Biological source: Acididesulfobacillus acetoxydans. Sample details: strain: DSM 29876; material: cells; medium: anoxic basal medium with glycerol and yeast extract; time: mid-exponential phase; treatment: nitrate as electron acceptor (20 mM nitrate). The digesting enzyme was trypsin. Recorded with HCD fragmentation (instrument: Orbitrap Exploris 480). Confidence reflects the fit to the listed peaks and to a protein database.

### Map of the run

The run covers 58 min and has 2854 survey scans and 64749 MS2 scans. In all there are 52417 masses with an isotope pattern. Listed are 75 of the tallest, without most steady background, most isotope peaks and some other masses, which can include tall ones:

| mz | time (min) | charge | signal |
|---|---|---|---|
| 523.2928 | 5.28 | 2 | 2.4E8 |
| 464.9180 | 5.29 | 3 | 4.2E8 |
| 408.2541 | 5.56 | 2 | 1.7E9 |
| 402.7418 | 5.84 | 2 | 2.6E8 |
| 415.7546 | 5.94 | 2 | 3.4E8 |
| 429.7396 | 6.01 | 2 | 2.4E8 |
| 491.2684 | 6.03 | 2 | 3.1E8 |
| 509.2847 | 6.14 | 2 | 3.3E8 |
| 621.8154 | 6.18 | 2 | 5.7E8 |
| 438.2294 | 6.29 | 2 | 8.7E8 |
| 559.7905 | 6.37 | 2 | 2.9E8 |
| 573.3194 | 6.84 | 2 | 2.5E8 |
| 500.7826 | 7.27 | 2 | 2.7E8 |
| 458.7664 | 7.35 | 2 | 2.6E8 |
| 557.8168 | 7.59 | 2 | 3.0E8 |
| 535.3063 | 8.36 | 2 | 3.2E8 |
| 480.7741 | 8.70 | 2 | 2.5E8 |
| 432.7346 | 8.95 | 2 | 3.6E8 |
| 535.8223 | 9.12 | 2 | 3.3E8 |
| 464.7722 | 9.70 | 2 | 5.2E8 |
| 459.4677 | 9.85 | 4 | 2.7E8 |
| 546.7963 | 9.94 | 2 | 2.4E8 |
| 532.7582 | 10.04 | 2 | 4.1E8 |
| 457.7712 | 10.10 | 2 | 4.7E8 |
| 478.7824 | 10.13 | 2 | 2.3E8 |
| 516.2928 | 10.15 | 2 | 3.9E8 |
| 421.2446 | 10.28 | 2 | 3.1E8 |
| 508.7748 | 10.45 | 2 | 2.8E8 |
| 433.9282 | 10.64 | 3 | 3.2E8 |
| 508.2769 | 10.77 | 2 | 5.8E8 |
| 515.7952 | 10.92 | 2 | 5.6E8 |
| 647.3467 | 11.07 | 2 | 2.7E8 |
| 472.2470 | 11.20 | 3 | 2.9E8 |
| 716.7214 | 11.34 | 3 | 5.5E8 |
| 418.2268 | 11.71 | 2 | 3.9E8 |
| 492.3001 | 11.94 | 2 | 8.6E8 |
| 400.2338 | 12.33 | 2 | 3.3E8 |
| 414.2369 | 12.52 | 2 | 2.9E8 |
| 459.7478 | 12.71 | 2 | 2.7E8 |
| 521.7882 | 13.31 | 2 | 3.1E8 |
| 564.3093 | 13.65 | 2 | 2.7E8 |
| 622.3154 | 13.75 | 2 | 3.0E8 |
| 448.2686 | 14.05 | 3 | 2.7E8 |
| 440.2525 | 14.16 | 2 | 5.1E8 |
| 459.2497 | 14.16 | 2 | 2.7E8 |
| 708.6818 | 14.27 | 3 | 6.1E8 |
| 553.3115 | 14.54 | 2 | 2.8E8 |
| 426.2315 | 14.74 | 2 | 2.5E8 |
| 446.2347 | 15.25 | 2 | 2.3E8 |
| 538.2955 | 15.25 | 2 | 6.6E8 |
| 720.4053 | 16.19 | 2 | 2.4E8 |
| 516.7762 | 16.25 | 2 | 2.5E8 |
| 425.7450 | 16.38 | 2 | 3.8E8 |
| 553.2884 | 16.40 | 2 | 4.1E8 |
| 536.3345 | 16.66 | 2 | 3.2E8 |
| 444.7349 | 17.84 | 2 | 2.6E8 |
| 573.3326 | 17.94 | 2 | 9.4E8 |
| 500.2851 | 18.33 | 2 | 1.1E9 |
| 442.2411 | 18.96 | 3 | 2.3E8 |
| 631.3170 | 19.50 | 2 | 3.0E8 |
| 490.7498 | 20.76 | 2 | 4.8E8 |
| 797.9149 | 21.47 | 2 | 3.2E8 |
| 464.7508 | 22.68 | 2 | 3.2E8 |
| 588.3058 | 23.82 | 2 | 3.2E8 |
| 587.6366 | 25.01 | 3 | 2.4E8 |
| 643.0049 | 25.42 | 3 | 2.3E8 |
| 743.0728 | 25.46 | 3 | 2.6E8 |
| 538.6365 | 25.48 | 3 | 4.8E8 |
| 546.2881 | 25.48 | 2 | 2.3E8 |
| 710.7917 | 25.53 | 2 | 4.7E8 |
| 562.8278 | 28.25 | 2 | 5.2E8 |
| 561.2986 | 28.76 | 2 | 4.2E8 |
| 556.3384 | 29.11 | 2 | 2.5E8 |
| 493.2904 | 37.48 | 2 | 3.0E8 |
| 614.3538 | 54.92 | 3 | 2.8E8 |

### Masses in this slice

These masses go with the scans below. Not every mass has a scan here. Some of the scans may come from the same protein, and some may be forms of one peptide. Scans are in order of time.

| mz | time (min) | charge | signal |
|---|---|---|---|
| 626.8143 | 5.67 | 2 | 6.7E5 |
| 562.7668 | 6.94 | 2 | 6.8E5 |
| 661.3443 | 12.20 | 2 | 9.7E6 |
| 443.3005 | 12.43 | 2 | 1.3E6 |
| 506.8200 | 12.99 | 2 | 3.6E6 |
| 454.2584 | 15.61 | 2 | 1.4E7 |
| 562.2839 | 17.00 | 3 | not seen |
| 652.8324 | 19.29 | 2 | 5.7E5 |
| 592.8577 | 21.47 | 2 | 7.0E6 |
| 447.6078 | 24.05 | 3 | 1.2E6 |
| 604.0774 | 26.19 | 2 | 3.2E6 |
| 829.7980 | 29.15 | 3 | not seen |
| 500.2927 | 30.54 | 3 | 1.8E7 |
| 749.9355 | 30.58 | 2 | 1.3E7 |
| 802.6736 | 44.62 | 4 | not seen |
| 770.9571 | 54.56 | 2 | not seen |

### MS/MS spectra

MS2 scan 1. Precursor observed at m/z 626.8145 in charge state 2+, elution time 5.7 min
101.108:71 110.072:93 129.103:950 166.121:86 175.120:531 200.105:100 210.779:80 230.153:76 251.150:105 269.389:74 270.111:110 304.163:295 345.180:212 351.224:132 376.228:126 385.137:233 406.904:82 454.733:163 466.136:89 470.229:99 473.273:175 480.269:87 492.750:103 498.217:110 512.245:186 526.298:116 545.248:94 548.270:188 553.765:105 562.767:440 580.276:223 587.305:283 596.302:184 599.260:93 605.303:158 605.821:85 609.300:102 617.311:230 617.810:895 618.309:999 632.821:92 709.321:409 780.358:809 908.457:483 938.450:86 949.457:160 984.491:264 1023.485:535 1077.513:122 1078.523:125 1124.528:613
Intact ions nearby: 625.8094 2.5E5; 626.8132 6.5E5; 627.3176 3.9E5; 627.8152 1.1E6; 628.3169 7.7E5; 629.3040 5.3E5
Proposed sequence: KTDKAEFEER [near certain]
From: MazG-like family (DEACI_0415, A0A8S0XUV9)
Ion assignments:
101.108: a1
175.120: y1
230.153: b2
304.163: y2
345.180: b3
454.733: y7 2+
473.273: b4
512.245: y8 2+
526.298: b5-H2O
553.765: y9-H2O 2+
562.767: y9 2+
580.276: y4
617.810: p-H2O 2+
618.309: p-NH3 2+
709.321: y5
780.358: y6
908.457: y7
949.457: b8
1023.485: y8
1078.523: b9
1124.528: y9

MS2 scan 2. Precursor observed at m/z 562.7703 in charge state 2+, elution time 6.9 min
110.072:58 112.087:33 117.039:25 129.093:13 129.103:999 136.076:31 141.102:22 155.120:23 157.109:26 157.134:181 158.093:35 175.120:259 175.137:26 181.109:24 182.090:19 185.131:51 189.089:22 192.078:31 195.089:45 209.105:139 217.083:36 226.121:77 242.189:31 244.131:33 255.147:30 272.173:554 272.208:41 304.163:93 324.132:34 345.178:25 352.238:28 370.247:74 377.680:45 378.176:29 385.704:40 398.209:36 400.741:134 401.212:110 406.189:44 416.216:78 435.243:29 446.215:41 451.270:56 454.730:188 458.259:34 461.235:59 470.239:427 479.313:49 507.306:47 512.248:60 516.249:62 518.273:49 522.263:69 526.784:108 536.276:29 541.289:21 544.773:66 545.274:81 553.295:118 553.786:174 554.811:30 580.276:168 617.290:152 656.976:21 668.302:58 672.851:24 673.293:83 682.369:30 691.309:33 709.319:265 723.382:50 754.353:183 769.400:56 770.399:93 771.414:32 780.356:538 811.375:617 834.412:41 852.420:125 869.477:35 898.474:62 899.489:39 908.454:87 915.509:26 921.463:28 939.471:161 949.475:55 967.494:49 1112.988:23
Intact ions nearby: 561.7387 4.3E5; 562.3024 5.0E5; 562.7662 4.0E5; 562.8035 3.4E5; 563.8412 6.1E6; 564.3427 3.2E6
Compared with scan 1, this peptide measures about 128.09 Da lighter. Recurring here: scan 1's y1, y2, y4, y5, y6, y7, y7 2+ and y8 2+. Moved by the same mass: that scan's b4 to 345.178 (b3 here).
Proposed sequence: TDKAEFEER [near certain]
From: MazG-like family (DEACI_0415, A0A8S0XUV9)
Ion assignments:
112.087: imm R-NH3
157.109: y1-H2O
158.093: y1-NH3
175.120: y1
189.089: a2
217.083: b2
304.163: y2
345.178: b3
398.209: b4-H2O
416.216: b4
446.215: y7-NH3 2+
454.730: y7 2+
512.248: y8 2+
580.276: y4
691.309: y5-H2O
709.319: y5
780.356: y6
908.454: y7

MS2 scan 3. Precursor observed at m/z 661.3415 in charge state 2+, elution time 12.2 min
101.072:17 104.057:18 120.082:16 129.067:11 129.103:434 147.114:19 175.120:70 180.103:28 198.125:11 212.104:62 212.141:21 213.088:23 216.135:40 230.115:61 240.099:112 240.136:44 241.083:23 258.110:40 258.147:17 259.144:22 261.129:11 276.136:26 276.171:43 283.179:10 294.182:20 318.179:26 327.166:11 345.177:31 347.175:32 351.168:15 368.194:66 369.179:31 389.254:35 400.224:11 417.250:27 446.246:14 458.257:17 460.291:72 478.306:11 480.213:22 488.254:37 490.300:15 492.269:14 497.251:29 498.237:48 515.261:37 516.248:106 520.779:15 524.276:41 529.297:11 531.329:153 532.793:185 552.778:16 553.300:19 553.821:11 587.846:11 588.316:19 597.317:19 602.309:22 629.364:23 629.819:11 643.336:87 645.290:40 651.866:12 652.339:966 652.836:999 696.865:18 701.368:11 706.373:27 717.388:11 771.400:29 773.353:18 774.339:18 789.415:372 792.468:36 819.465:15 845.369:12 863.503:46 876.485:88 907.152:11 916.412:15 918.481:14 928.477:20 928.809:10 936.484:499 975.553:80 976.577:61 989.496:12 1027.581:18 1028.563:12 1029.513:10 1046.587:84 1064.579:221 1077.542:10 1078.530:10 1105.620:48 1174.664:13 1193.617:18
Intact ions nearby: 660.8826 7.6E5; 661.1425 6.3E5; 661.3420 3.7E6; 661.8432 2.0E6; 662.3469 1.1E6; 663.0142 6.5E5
Proposed sequence: QEKFEEAAITR [near certain]
From: UvrB/UvrC protein (DEACI_0690, A0A8S0WW49)
Ion assignments:
101.072: a1
120.082: imm F
175.120: y1
230.115: a2
240.099: b2-H2O
240.136: int(EK-H2O)
241.083: b2-NH3
258.110: b2
258.147: int(EK)
259.144: y2-NH3
276.171: y2
368.194: b3-H2O
369.179: b3-NH3
389.254: y3
460.291: y4
515.261: b4-H2O
516.248: b4-NH3
524.276: y9-NH3 2+
531.329: y5
532.793: y9 2+
588.316: y10-H2O 2+
597.317: y10 2+
645.290: b5-NH3
652.339: p-H2O 2+
652.836: p-NH3 2+
771.400: y7-H2O
773.353: b6-H2O
774.339: b6-NH3
789.415: y7
845.369: b7-NH3
916.412: b8-NH3
918.481: y8-H2O
936.484: y8
1064.579: y9
1193.617: y10
Probably co-isolated: SKELAGKEALFK (2+, m/z 660.88): y1 147.114, b2 216.135, y2 294.182, b3 345.177, y4 478.306, y7 792.468, y8 863.503, b10 1027.581

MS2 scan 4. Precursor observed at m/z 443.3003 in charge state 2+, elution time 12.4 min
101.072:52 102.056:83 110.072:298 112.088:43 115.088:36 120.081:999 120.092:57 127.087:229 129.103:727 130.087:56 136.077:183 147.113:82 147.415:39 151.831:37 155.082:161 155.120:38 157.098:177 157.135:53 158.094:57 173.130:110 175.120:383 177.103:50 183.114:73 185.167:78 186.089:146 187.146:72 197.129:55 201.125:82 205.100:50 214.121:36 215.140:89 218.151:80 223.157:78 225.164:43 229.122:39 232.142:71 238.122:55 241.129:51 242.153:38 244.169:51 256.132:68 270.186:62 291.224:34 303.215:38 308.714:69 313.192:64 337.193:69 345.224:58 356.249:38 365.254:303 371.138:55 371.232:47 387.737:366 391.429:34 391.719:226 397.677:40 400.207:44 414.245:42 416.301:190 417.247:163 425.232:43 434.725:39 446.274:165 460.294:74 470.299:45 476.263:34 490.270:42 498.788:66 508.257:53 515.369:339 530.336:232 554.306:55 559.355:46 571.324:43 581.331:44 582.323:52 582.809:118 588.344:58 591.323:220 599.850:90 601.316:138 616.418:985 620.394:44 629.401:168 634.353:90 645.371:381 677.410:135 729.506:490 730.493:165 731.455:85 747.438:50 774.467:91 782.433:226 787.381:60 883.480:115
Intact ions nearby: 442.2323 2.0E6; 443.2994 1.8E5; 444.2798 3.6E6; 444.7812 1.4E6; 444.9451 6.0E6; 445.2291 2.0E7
Proposed sequence: GVITVLKR [near certain]
From: BH0493 protein (DEACI_3303, A0A8S0WQH3)
Ion assignments:
112.088: imm R-NH3
129.103: a2
157.098: b2
158.094: y1-NH3
175.120: y1
270.186: b3
303.215: y2
308.714: y5 2+
356.249: b7 2+
365.254: y6 2+
371.232: b4
416.301: y3
470.299: b5
515.369: y4
616.418: y5
729.506: y6
Probably co-isolated: FGQLTHGQATIR (3+, m/z 443.58): b2 205.100, y4 460.294, y6 645.371, y7 782.433, y8 883.480

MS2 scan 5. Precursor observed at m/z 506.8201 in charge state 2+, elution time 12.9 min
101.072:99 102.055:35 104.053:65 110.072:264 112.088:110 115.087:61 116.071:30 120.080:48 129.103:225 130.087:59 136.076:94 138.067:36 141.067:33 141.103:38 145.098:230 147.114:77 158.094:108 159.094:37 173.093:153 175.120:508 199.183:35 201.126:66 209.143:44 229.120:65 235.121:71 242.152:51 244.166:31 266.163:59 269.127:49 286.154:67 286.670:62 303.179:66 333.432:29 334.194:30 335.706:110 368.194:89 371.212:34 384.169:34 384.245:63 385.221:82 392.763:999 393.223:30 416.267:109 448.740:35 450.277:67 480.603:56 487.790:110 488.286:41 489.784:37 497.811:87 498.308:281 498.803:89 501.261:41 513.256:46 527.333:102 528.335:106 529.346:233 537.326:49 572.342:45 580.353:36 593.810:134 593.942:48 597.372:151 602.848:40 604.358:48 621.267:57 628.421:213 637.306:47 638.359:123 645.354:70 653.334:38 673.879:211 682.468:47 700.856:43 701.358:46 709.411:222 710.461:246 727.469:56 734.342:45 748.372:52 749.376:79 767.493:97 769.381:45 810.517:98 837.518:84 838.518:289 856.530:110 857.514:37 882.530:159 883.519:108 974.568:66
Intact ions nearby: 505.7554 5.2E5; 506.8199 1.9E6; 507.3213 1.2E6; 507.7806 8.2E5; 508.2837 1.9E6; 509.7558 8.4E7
Proposed sequence: LDRVLLQR [near certain]
From: MazG-like family (DEACI_0415, A0A8S0XUV9)
Ion assignments:
101.072: imm Q
112.088: imm R-NH3
158.094: y1-NH3
175.120: y1
201.126: a2
229.120: b2
242.152: int(LQ)
286.154: y2-NH3
303.179: y2
368.194: b3-NH3
384.245: y6-NH3 2+
385.221: b3
392.763: y6 2+
416.267: y3
450.277: y7 2+
497.811: p-H2O 2+
498.308: p-NH3 2+
529.346: y4
580.353: b5-NH3
597.372: b5
628.421: y5
682.468: a6
710.461: b6
767.493: y6-NH3
838.518: b7

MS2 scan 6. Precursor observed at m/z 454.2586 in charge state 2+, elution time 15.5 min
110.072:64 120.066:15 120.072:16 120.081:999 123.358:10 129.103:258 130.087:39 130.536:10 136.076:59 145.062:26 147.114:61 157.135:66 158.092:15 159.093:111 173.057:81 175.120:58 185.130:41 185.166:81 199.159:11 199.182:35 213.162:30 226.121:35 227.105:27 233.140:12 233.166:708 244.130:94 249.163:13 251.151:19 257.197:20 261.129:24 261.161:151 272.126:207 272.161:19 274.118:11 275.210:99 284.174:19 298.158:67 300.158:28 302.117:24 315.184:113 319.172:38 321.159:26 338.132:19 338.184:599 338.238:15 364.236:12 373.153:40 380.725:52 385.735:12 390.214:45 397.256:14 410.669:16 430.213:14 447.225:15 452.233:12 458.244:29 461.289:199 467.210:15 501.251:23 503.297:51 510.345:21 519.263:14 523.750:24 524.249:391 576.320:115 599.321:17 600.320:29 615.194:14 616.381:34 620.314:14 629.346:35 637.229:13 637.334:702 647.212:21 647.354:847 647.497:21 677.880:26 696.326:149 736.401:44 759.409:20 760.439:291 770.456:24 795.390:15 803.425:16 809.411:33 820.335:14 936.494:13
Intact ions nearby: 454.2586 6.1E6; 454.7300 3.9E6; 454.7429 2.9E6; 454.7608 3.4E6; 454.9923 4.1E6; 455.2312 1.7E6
Proposed sequence: FLADWKK [near certain]
From: Probable transaldolase (tal, A0A8S0X336)
Ion assignments:
120.081: imm F
129.103: y1-H2O
130.087: y1-NH3
147.114: y1
157.135: int(LA-CO)
159.093: imm W
185.130: int(LA)
233.166: a2
257.197: y2-H2O
261.161: b2
274.118: int(DW-CO)
275.210: y2
300.158: int(LAD)
302.117: int(DW)
315.184: int(WK)
373.153: int(ADW)
380.725: y6 2+
430.213: int(DWK)
447.225: b4
461.289: y3
501.251: int(ADWK)
576.320: y4
629.346: y5-H2O
647.354: y5
760.439: y6
Probably co-isolated: DGVIADYR (2+, m/z 454.73): b2 173.057, y1 175.120, b3 272.126, y2 338.184, y4 524.249, y5 637.334, y6 736.401

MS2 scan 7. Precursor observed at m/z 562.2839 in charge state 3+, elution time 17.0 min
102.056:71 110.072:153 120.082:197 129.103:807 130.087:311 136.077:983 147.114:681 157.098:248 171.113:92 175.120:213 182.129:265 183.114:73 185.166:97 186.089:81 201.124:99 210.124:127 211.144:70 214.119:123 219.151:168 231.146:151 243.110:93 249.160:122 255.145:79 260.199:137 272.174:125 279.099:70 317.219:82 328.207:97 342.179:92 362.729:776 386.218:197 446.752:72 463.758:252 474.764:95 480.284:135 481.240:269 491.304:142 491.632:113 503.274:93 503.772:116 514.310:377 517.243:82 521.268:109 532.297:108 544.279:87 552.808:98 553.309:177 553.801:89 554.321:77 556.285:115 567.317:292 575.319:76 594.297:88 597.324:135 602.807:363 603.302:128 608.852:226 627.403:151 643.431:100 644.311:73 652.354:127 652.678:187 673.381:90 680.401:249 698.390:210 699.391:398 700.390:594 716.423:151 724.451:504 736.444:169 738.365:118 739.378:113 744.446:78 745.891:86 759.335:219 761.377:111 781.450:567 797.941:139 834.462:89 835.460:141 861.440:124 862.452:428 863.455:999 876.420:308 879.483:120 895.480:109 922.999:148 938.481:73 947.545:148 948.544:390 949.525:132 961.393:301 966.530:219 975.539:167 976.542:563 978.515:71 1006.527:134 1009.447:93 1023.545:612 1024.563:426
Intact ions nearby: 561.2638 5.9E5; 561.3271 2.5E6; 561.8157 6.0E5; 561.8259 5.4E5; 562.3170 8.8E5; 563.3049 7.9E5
Proposed sequence: QVD[-18.0106]GVYDSDPLKNPR [toss-up]; else QVDGVYD[-18.0106]SDPLKNPR [long shot]
Localization is not certain.
From: Uridylate kinase (pyrH, A0A8S0VY35), if the peptide is right
Ion assignments for the leading candidate:
136.077: imm Y
175.120: y1
210.124: b2-H2O
255.145: y2-NH3
272.174: y2
362.729: y6 2+
386.218: y3
463.758: y8 2+
481.240: b5
514.310: y4
521.268: y9 2+
556.285: p-H2O 3+
594.297: y10-NH3 2+
602.807: y10 2+
627.403: y5
644.311: b6
724.451: y6
759.335: b7
961.393: b9
1023.545: y9-H2O

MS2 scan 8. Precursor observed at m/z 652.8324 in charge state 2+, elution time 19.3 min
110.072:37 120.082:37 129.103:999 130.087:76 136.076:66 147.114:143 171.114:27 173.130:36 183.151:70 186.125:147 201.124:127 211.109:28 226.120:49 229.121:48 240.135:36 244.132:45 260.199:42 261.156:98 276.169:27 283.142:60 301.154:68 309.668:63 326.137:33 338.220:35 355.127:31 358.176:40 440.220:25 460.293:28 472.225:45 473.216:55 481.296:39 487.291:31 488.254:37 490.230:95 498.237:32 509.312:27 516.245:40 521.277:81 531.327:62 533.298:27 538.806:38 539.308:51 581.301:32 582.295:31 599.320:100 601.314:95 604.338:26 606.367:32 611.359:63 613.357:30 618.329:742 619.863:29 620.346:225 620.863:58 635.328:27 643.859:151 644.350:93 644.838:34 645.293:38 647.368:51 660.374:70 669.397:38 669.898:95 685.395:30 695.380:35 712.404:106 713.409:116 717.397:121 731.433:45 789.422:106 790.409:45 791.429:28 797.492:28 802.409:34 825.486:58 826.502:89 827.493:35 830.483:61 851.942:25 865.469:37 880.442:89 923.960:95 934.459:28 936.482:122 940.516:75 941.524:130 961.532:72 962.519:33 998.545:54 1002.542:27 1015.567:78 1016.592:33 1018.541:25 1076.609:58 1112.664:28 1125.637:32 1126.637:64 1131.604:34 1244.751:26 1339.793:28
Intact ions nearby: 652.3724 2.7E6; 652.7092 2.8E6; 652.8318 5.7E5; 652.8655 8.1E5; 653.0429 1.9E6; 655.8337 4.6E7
Against scan 3, this peptide measures about 17.02 Da lighter. The peaks in common include scan 3's y2, y4, y5, y7 and y8.
Proposed sequence: [-17.0265]-QEKFEEAAITR [very likely]
From: UvrB/UvrC protein (DEACI_0690, A0A8S0WW49)
Ion assignments:
120.082: imm F
276.169: y2
460.293: y4
488.254: a4
498.237: b4-H2O
516.245: b4
531.327: y5
645.293: b5
660.374: y6
789.422: y7
936.482: y8
Probably co-isolated: KVQQDIIDGKIVPPYNK (3+, m/z 652.37): y1 147.114, y2 261.156, y4 521.277, b5 599.320, y5 618.329, b6 712.404, y6 717.397, b7 825.486, y7 830.483, b8 940.516, b10 1125.637

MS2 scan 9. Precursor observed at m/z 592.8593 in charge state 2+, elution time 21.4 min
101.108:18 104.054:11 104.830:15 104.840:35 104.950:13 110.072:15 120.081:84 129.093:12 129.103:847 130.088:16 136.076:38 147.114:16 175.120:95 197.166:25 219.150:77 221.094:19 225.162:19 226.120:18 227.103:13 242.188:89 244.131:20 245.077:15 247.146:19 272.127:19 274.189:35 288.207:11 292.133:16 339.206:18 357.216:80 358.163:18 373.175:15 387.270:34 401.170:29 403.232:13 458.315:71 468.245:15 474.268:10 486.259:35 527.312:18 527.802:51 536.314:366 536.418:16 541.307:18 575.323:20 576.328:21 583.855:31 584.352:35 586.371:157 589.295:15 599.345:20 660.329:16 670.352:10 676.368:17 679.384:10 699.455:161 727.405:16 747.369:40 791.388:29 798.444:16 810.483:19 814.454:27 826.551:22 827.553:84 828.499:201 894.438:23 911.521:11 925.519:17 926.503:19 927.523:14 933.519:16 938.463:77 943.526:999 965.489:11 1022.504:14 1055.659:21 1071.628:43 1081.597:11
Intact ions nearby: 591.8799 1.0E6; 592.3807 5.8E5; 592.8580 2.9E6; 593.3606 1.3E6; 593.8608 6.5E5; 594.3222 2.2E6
Proposed sequence: LKDELQALVR [near certain]
From: UvrB/UvrC protein (DEACI_0690, A0A8S0WW49)
Ion assignments:
101.108: imm K
175.120: y1
225.162: b2-NH3
242.188: b2
244.131: int(KD)
245.077: int(DE)
274.189: y2
339.206: b3-H2O
357.216: b3
358.163: int(DEL)
373.175: int(KDE)
387.270: y3
458.315: y4
468.245: b4-H2O
486.259: b4
527.312: y9-H2O 2+
527.802: y9-NH3 2+
536.314: y9 2+
583.855: p-H2O 2+
584.352: p-H2O 2+ isotope
586.371: y5
599.345: b5
699.455: y6
727.405: b6
798.444: b7
810.483: y7-H2O
828.499: y7
911.521: b8
925.519: y8-H2O
926.503: y8-NH3
943.526: y8
1071.628: y9
Probably co-isolated: FVFDTTAAGQK (2+, m/z 592.80): y1 147.114, b2 247.146, y4 403.232, y5 474.268, y7 676.368, y8 791.388, y9 938.463

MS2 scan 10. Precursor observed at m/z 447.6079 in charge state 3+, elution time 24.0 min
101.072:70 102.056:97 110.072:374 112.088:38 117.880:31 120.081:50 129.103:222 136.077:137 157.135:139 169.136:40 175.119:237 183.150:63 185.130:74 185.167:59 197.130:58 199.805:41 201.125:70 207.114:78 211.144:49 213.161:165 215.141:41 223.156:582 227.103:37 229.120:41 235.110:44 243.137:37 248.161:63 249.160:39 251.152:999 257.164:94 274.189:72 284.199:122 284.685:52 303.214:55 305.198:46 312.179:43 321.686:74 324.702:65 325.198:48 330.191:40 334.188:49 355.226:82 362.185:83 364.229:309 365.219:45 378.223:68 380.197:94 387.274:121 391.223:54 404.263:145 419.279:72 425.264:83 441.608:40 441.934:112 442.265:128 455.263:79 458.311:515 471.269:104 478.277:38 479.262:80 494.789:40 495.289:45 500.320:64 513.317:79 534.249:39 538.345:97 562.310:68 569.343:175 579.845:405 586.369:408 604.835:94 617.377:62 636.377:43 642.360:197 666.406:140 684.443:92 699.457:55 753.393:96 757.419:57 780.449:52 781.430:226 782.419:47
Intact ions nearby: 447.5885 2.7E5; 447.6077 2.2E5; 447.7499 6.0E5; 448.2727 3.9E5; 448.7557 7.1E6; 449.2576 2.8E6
Against scan 9, the neutral mass is about 156.10 Da heavier. Recurring here: scan 9's y1, y2, y3, y4, y5 and y6. Shifted by that mass: that scan's b3 to 513.317 (b4 here), b4 to 642.360 (b5 here).
Proposed sequence: RLKDELQALVR [near certain]
From: UvrB/UvrC protein (DEACI_0690, A0A8S0WW49)
Ion assignments:
101.072: imm Q
102.056: imm E
112.088: imm R-NH3
175.119: y1
248.161: b4-H2O 2+
257.164: b4 2+
274.189: y2
284.199: int(ALV)
321.686: b5 2+
378.223: b6 2+
387.274: y3
441.608: p-H2O 3+
441.934: p-NH3 3+
442.265: p-NH3 3+ isotope
458.311: y4
513.317: b4
569.343: y5-NH3
586.369: y5
642.360: b5
699.457: y6
Probably co-isolated: HIEVTDALKDYVTKR (4+, m/z 447.75): b2 251.152, y2 303.214, b3 380.197, y3 404.263, b4 479.262, y6 781.430

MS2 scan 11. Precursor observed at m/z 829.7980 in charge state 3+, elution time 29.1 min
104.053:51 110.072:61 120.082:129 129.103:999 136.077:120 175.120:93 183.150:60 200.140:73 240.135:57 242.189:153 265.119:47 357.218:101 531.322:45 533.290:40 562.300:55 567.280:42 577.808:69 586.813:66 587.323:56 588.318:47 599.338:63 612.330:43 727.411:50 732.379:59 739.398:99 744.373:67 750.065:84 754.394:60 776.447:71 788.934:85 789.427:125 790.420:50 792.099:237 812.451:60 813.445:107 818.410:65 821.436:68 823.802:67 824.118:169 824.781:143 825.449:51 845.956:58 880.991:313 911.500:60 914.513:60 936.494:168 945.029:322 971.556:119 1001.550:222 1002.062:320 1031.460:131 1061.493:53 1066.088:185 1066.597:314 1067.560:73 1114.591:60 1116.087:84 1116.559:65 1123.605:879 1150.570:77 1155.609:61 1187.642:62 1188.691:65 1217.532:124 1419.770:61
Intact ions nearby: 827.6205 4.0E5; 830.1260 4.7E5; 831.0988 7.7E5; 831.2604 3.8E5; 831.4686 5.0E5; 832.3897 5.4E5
Compared with scan 3, this peptide measures about 1165.70 Da heavier. The peaks in common include that scan's y1, y5, y7 and y8.
Proposed sequence: LKDELQALVRQEKFEEAAITR [near certain]
From: UvrB/UvrC protein (DEACI_0690, A0A8S0WW49)
Ion assignments:
120.082: imm F
175.120: y1
242.189: b2
357.218: b3
531.322: y5
588.318: y10-H2O 2+
599.338: b5
727.411: b6
739.398: y12 2+
776.447: b13 2+
788.934: y13 2+
789.427: y7
792.099: y20 3+
823.802: p-H2O 3+
824.118: p-NH3 3+
880.991: y15 2+
914.513: b15 2+
936.494: y8
945.029: y16 2+
1001.550: y17 2+
1066.088: y18 2+
1066.597: y18 2+ isotope
1114.591: y19-H2O 2+
1123.605: y19 2+
1187.642: y20 2+

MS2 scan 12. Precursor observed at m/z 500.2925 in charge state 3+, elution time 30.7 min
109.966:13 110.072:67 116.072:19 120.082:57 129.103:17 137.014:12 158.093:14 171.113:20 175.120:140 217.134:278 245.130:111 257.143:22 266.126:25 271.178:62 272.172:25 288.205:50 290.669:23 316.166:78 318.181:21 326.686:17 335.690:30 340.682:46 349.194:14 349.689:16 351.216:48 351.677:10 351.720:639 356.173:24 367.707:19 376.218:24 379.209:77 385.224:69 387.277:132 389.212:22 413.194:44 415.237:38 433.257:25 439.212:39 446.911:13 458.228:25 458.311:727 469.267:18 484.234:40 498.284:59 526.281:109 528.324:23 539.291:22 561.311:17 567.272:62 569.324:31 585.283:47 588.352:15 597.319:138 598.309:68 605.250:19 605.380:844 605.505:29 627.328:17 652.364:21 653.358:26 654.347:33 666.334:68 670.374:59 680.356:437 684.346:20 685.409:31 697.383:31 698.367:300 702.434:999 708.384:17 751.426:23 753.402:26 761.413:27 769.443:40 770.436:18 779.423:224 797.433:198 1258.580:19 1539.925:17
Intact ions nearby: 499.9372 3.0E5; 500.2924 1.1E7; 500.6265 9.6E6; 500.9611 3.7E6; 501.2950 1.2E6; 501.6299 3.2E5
Proposed sequence: LGAHFATVPFAVLR [near certain]
From: Probable transaldolase (tal, A0A8S0X336)
Ion assignments:
110.072: imm H
120.082: imm F
158.093: y1-NH3
171.113: b2
175.120: y1
217.134: int(PF-CO)
245.130: int(PF)
266.126: int(GAH)
271.178: y2-NH3
288.205: y2
316.166: int(PFA)
318.181: int(FAV)
340.682: b7-H2O 2+
349.689: b7 2+
351.216: a4
351.720: y6 2+
356.173: int(AHF)
379.209: b4
387.277: y3
413.194: int(GAHF)
415.237: int(VPFA)
458.311: y4
498.284: a5
526.281: b5
528.324: int(PFAVL)
569.324: a6
588.352: y5-NH3
597.319: b6
605.380: y5
670.374: a7
680.356: b7-H2O
685.409: y6-NH3
698.367: b7
702.434: y6
769.443: a8
779.423: b8-H2O
797.433: b8

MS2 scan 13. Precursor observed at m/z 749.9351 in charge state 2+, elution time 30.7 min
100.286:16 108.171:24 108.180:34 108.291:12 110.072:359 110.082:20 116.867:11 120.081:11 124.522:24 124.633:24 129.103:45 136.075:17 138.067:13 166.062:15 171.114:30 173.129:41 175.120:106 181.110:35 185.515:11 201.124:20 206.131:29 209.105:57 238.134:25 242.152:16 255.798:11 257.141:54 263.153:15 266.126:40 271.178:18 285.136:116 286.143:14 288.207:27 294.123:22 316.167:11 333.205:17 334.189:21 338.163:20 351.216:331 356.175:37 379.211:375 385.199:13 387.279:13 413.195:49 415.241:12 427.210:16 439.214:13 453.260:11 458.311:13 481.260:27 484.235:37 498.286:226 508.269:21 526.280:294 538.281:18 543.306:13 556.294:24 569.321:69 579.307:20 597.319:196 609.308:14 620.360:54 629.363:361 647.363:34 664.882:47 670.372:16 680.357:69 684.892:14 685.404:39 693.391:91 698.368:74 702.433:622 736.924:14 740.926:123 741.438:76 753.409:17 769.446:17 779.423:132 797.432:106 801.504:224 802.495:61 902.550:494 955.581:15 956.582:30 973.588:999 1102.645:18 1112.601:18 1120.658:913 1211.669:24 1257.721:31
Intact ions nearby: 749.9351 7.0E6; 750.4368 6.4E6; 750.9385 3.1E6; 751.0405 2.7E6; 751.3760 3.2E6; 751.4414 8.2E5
The same neutral mass as scan 12, in a different charge state and at about the same time. The peaks in common include that scan's b6, b7, b8, y1, y2, y3, y4 and y6.
Proposed sequence: LGAHFATVPFAVLR [near certain]
From: Probable transaldolase (tal, A0A8S0X336)
Ion assignments:
110.072: imm H
120.081: imm F
171.114: b2
173.129: int(TV-CO)
175.120: y1
181.110: int(AH-CO)
201.124: int(TV)
209.105: int(AH)
242.152: b3
257.141: int(HF-CO)
266.126: int(GAH)
271.178: y2-NH3
285.136: int(HF)
288.207: y2
316.167: int(PFA)
351.216: a4
356.175: int(AHF)
379.211: b4
387.279: y3
413.195: int(GAHF)
427.210: int(AHFA)
458.311: y4
498.286: a5
508.269: b5-H2O
526.280: b5
569.321: a6
579.307: b6-H2O
597.319: b6
620.360: y11-H2O 2+
629.363: y11 2+
664.882: y12 2+
670.372: a7
680.357: b7-H2O
685.404: y6-NH3
693.391: y13 2+
698.368: b7
702.433: y6
740.926: p-H2O 2+
769.446: a8
779.423: b8-H2O
797.432: b8
801.504: y7
902.550: y8
955.581: y9-H2O
973.588: y9
1102.645: y10-H2O
1112.601: b11
1120.658: y10
1211.669: b12
1257.721: y11

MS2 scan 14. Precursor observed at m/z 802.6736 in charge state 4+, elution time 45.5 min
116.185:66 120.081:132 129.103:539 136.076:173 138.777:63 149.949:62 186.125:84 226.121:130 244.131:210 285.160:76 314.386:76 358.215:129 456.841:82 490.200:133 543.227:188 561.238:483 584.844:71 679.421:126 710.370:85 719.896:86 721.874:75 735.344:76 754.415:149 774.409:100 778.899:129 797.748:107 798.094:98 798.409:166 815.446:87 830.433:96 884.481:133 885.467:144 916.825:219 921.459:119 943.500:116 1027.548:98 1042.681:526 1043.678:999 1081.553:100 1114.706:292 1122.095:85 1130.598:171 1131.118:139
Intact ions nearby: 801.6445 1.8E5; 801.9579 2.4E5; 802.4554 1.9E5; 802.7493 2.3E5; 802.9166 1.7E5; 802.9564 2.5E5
Proposed sequence: none found

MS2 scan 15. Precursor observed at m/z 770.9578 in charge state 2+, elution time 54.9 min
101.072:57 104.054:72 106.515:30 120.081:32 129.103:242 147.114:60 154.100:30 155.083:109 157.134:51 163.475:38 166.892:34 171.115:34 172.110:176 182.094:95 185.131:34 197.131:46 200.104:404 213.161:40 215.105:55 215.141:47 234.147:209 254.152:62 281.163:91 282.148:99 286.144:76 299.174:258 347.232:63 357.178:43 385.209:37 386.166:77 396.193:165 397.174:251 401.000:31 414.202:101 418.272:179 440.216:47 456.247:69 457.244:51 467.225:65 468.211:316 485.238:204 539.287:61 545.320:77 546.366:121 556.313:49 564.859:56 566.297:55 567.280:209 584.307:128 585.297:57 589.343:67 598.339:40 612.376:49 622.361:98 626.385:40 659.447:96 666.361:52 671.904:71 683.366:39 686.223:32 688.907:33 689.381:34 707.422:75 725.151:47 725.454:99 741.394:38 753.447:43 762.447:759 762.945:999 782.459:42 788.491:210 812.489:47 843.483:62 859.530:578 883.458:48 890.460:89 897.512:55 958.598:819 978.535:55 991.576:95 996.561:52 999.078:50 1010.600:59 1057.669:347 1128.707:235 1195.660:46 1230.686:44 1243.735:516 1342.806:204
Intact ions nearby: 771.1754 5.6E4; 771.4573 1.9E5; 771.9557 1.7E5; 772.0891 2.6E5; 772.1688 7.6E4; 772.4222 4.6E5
Proposed sequence: no reliable match

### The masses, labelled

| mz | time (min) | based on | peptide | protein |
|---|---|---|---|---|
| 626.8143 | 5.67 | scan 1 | KTDKAEFEER | MazG-like family (A0A8S0XUV9) |
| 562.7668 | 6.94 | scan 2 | TDKAEFEER | MazG-like family (A0A8S0XUV9) |
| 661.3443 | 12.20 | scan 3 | QEKFEEAAITR | UvrB/UvrC protein (A0A8S0WW49) |
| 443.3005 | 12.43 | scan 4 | GVITVLKR | BH0493 protein (A0A8S0WQH3) |
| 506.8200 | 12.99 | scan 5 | LDRVLLQR | MazG-like family (A0A8S0XUV9) |
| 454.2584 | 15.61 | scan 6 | FLADWKK | tal |
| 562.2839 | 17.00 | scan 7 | QVD[-18.0106]GVYDSDPLKNPR (only a guess) | pyrH, if the peptide is right |
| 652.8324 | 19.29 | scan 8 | [-17.0265]-QEKFEEAAITR | UvrB/UvrC protein (A0A8S0WW49) |
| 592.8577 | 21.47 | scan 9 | LKDELQALVR | UvrB/UvrC protein (A0A8S0WW49) |
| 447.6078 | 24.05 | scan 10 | RLKDELQALVR | UvrB/UvrC protein (A0A8S0WW49) |
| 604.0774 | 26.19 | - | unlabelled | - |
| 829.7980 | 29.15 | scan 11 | LKDELQALVRQEKFEEAAITR | UvrB/UvrC protein (A0A8S0WW49) |
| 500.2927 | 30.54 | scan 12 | LGAHFATVPFAVLR | tal |
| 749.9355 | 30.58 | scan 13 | LGAHFATVPFAVLR | tal |
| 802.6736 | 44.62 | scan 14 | unlabelled | - |
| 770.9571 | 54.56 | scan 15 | unlabelled | - |

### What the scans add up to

- Scans 1, 2 and 5: 3 peptides of MazG-like family (DEACI_0415, A0A8S0XUV9). These scans cover residues 68-75 and 81-90 of its 105 residues.
- Scans 3, 8, 9, 10 and 11: 4 peptides of UvrB/UvrC protein (DEACI_0690, A0A8S0WW49). These scans cover residues 133-154 of its 166 residues.
- Scans 6, 12 and 13: 2 peptides of Probable transaldolase (tal, A0A8S0X336). These scans cover residues 177-190 and 205-211 of its 215 residues.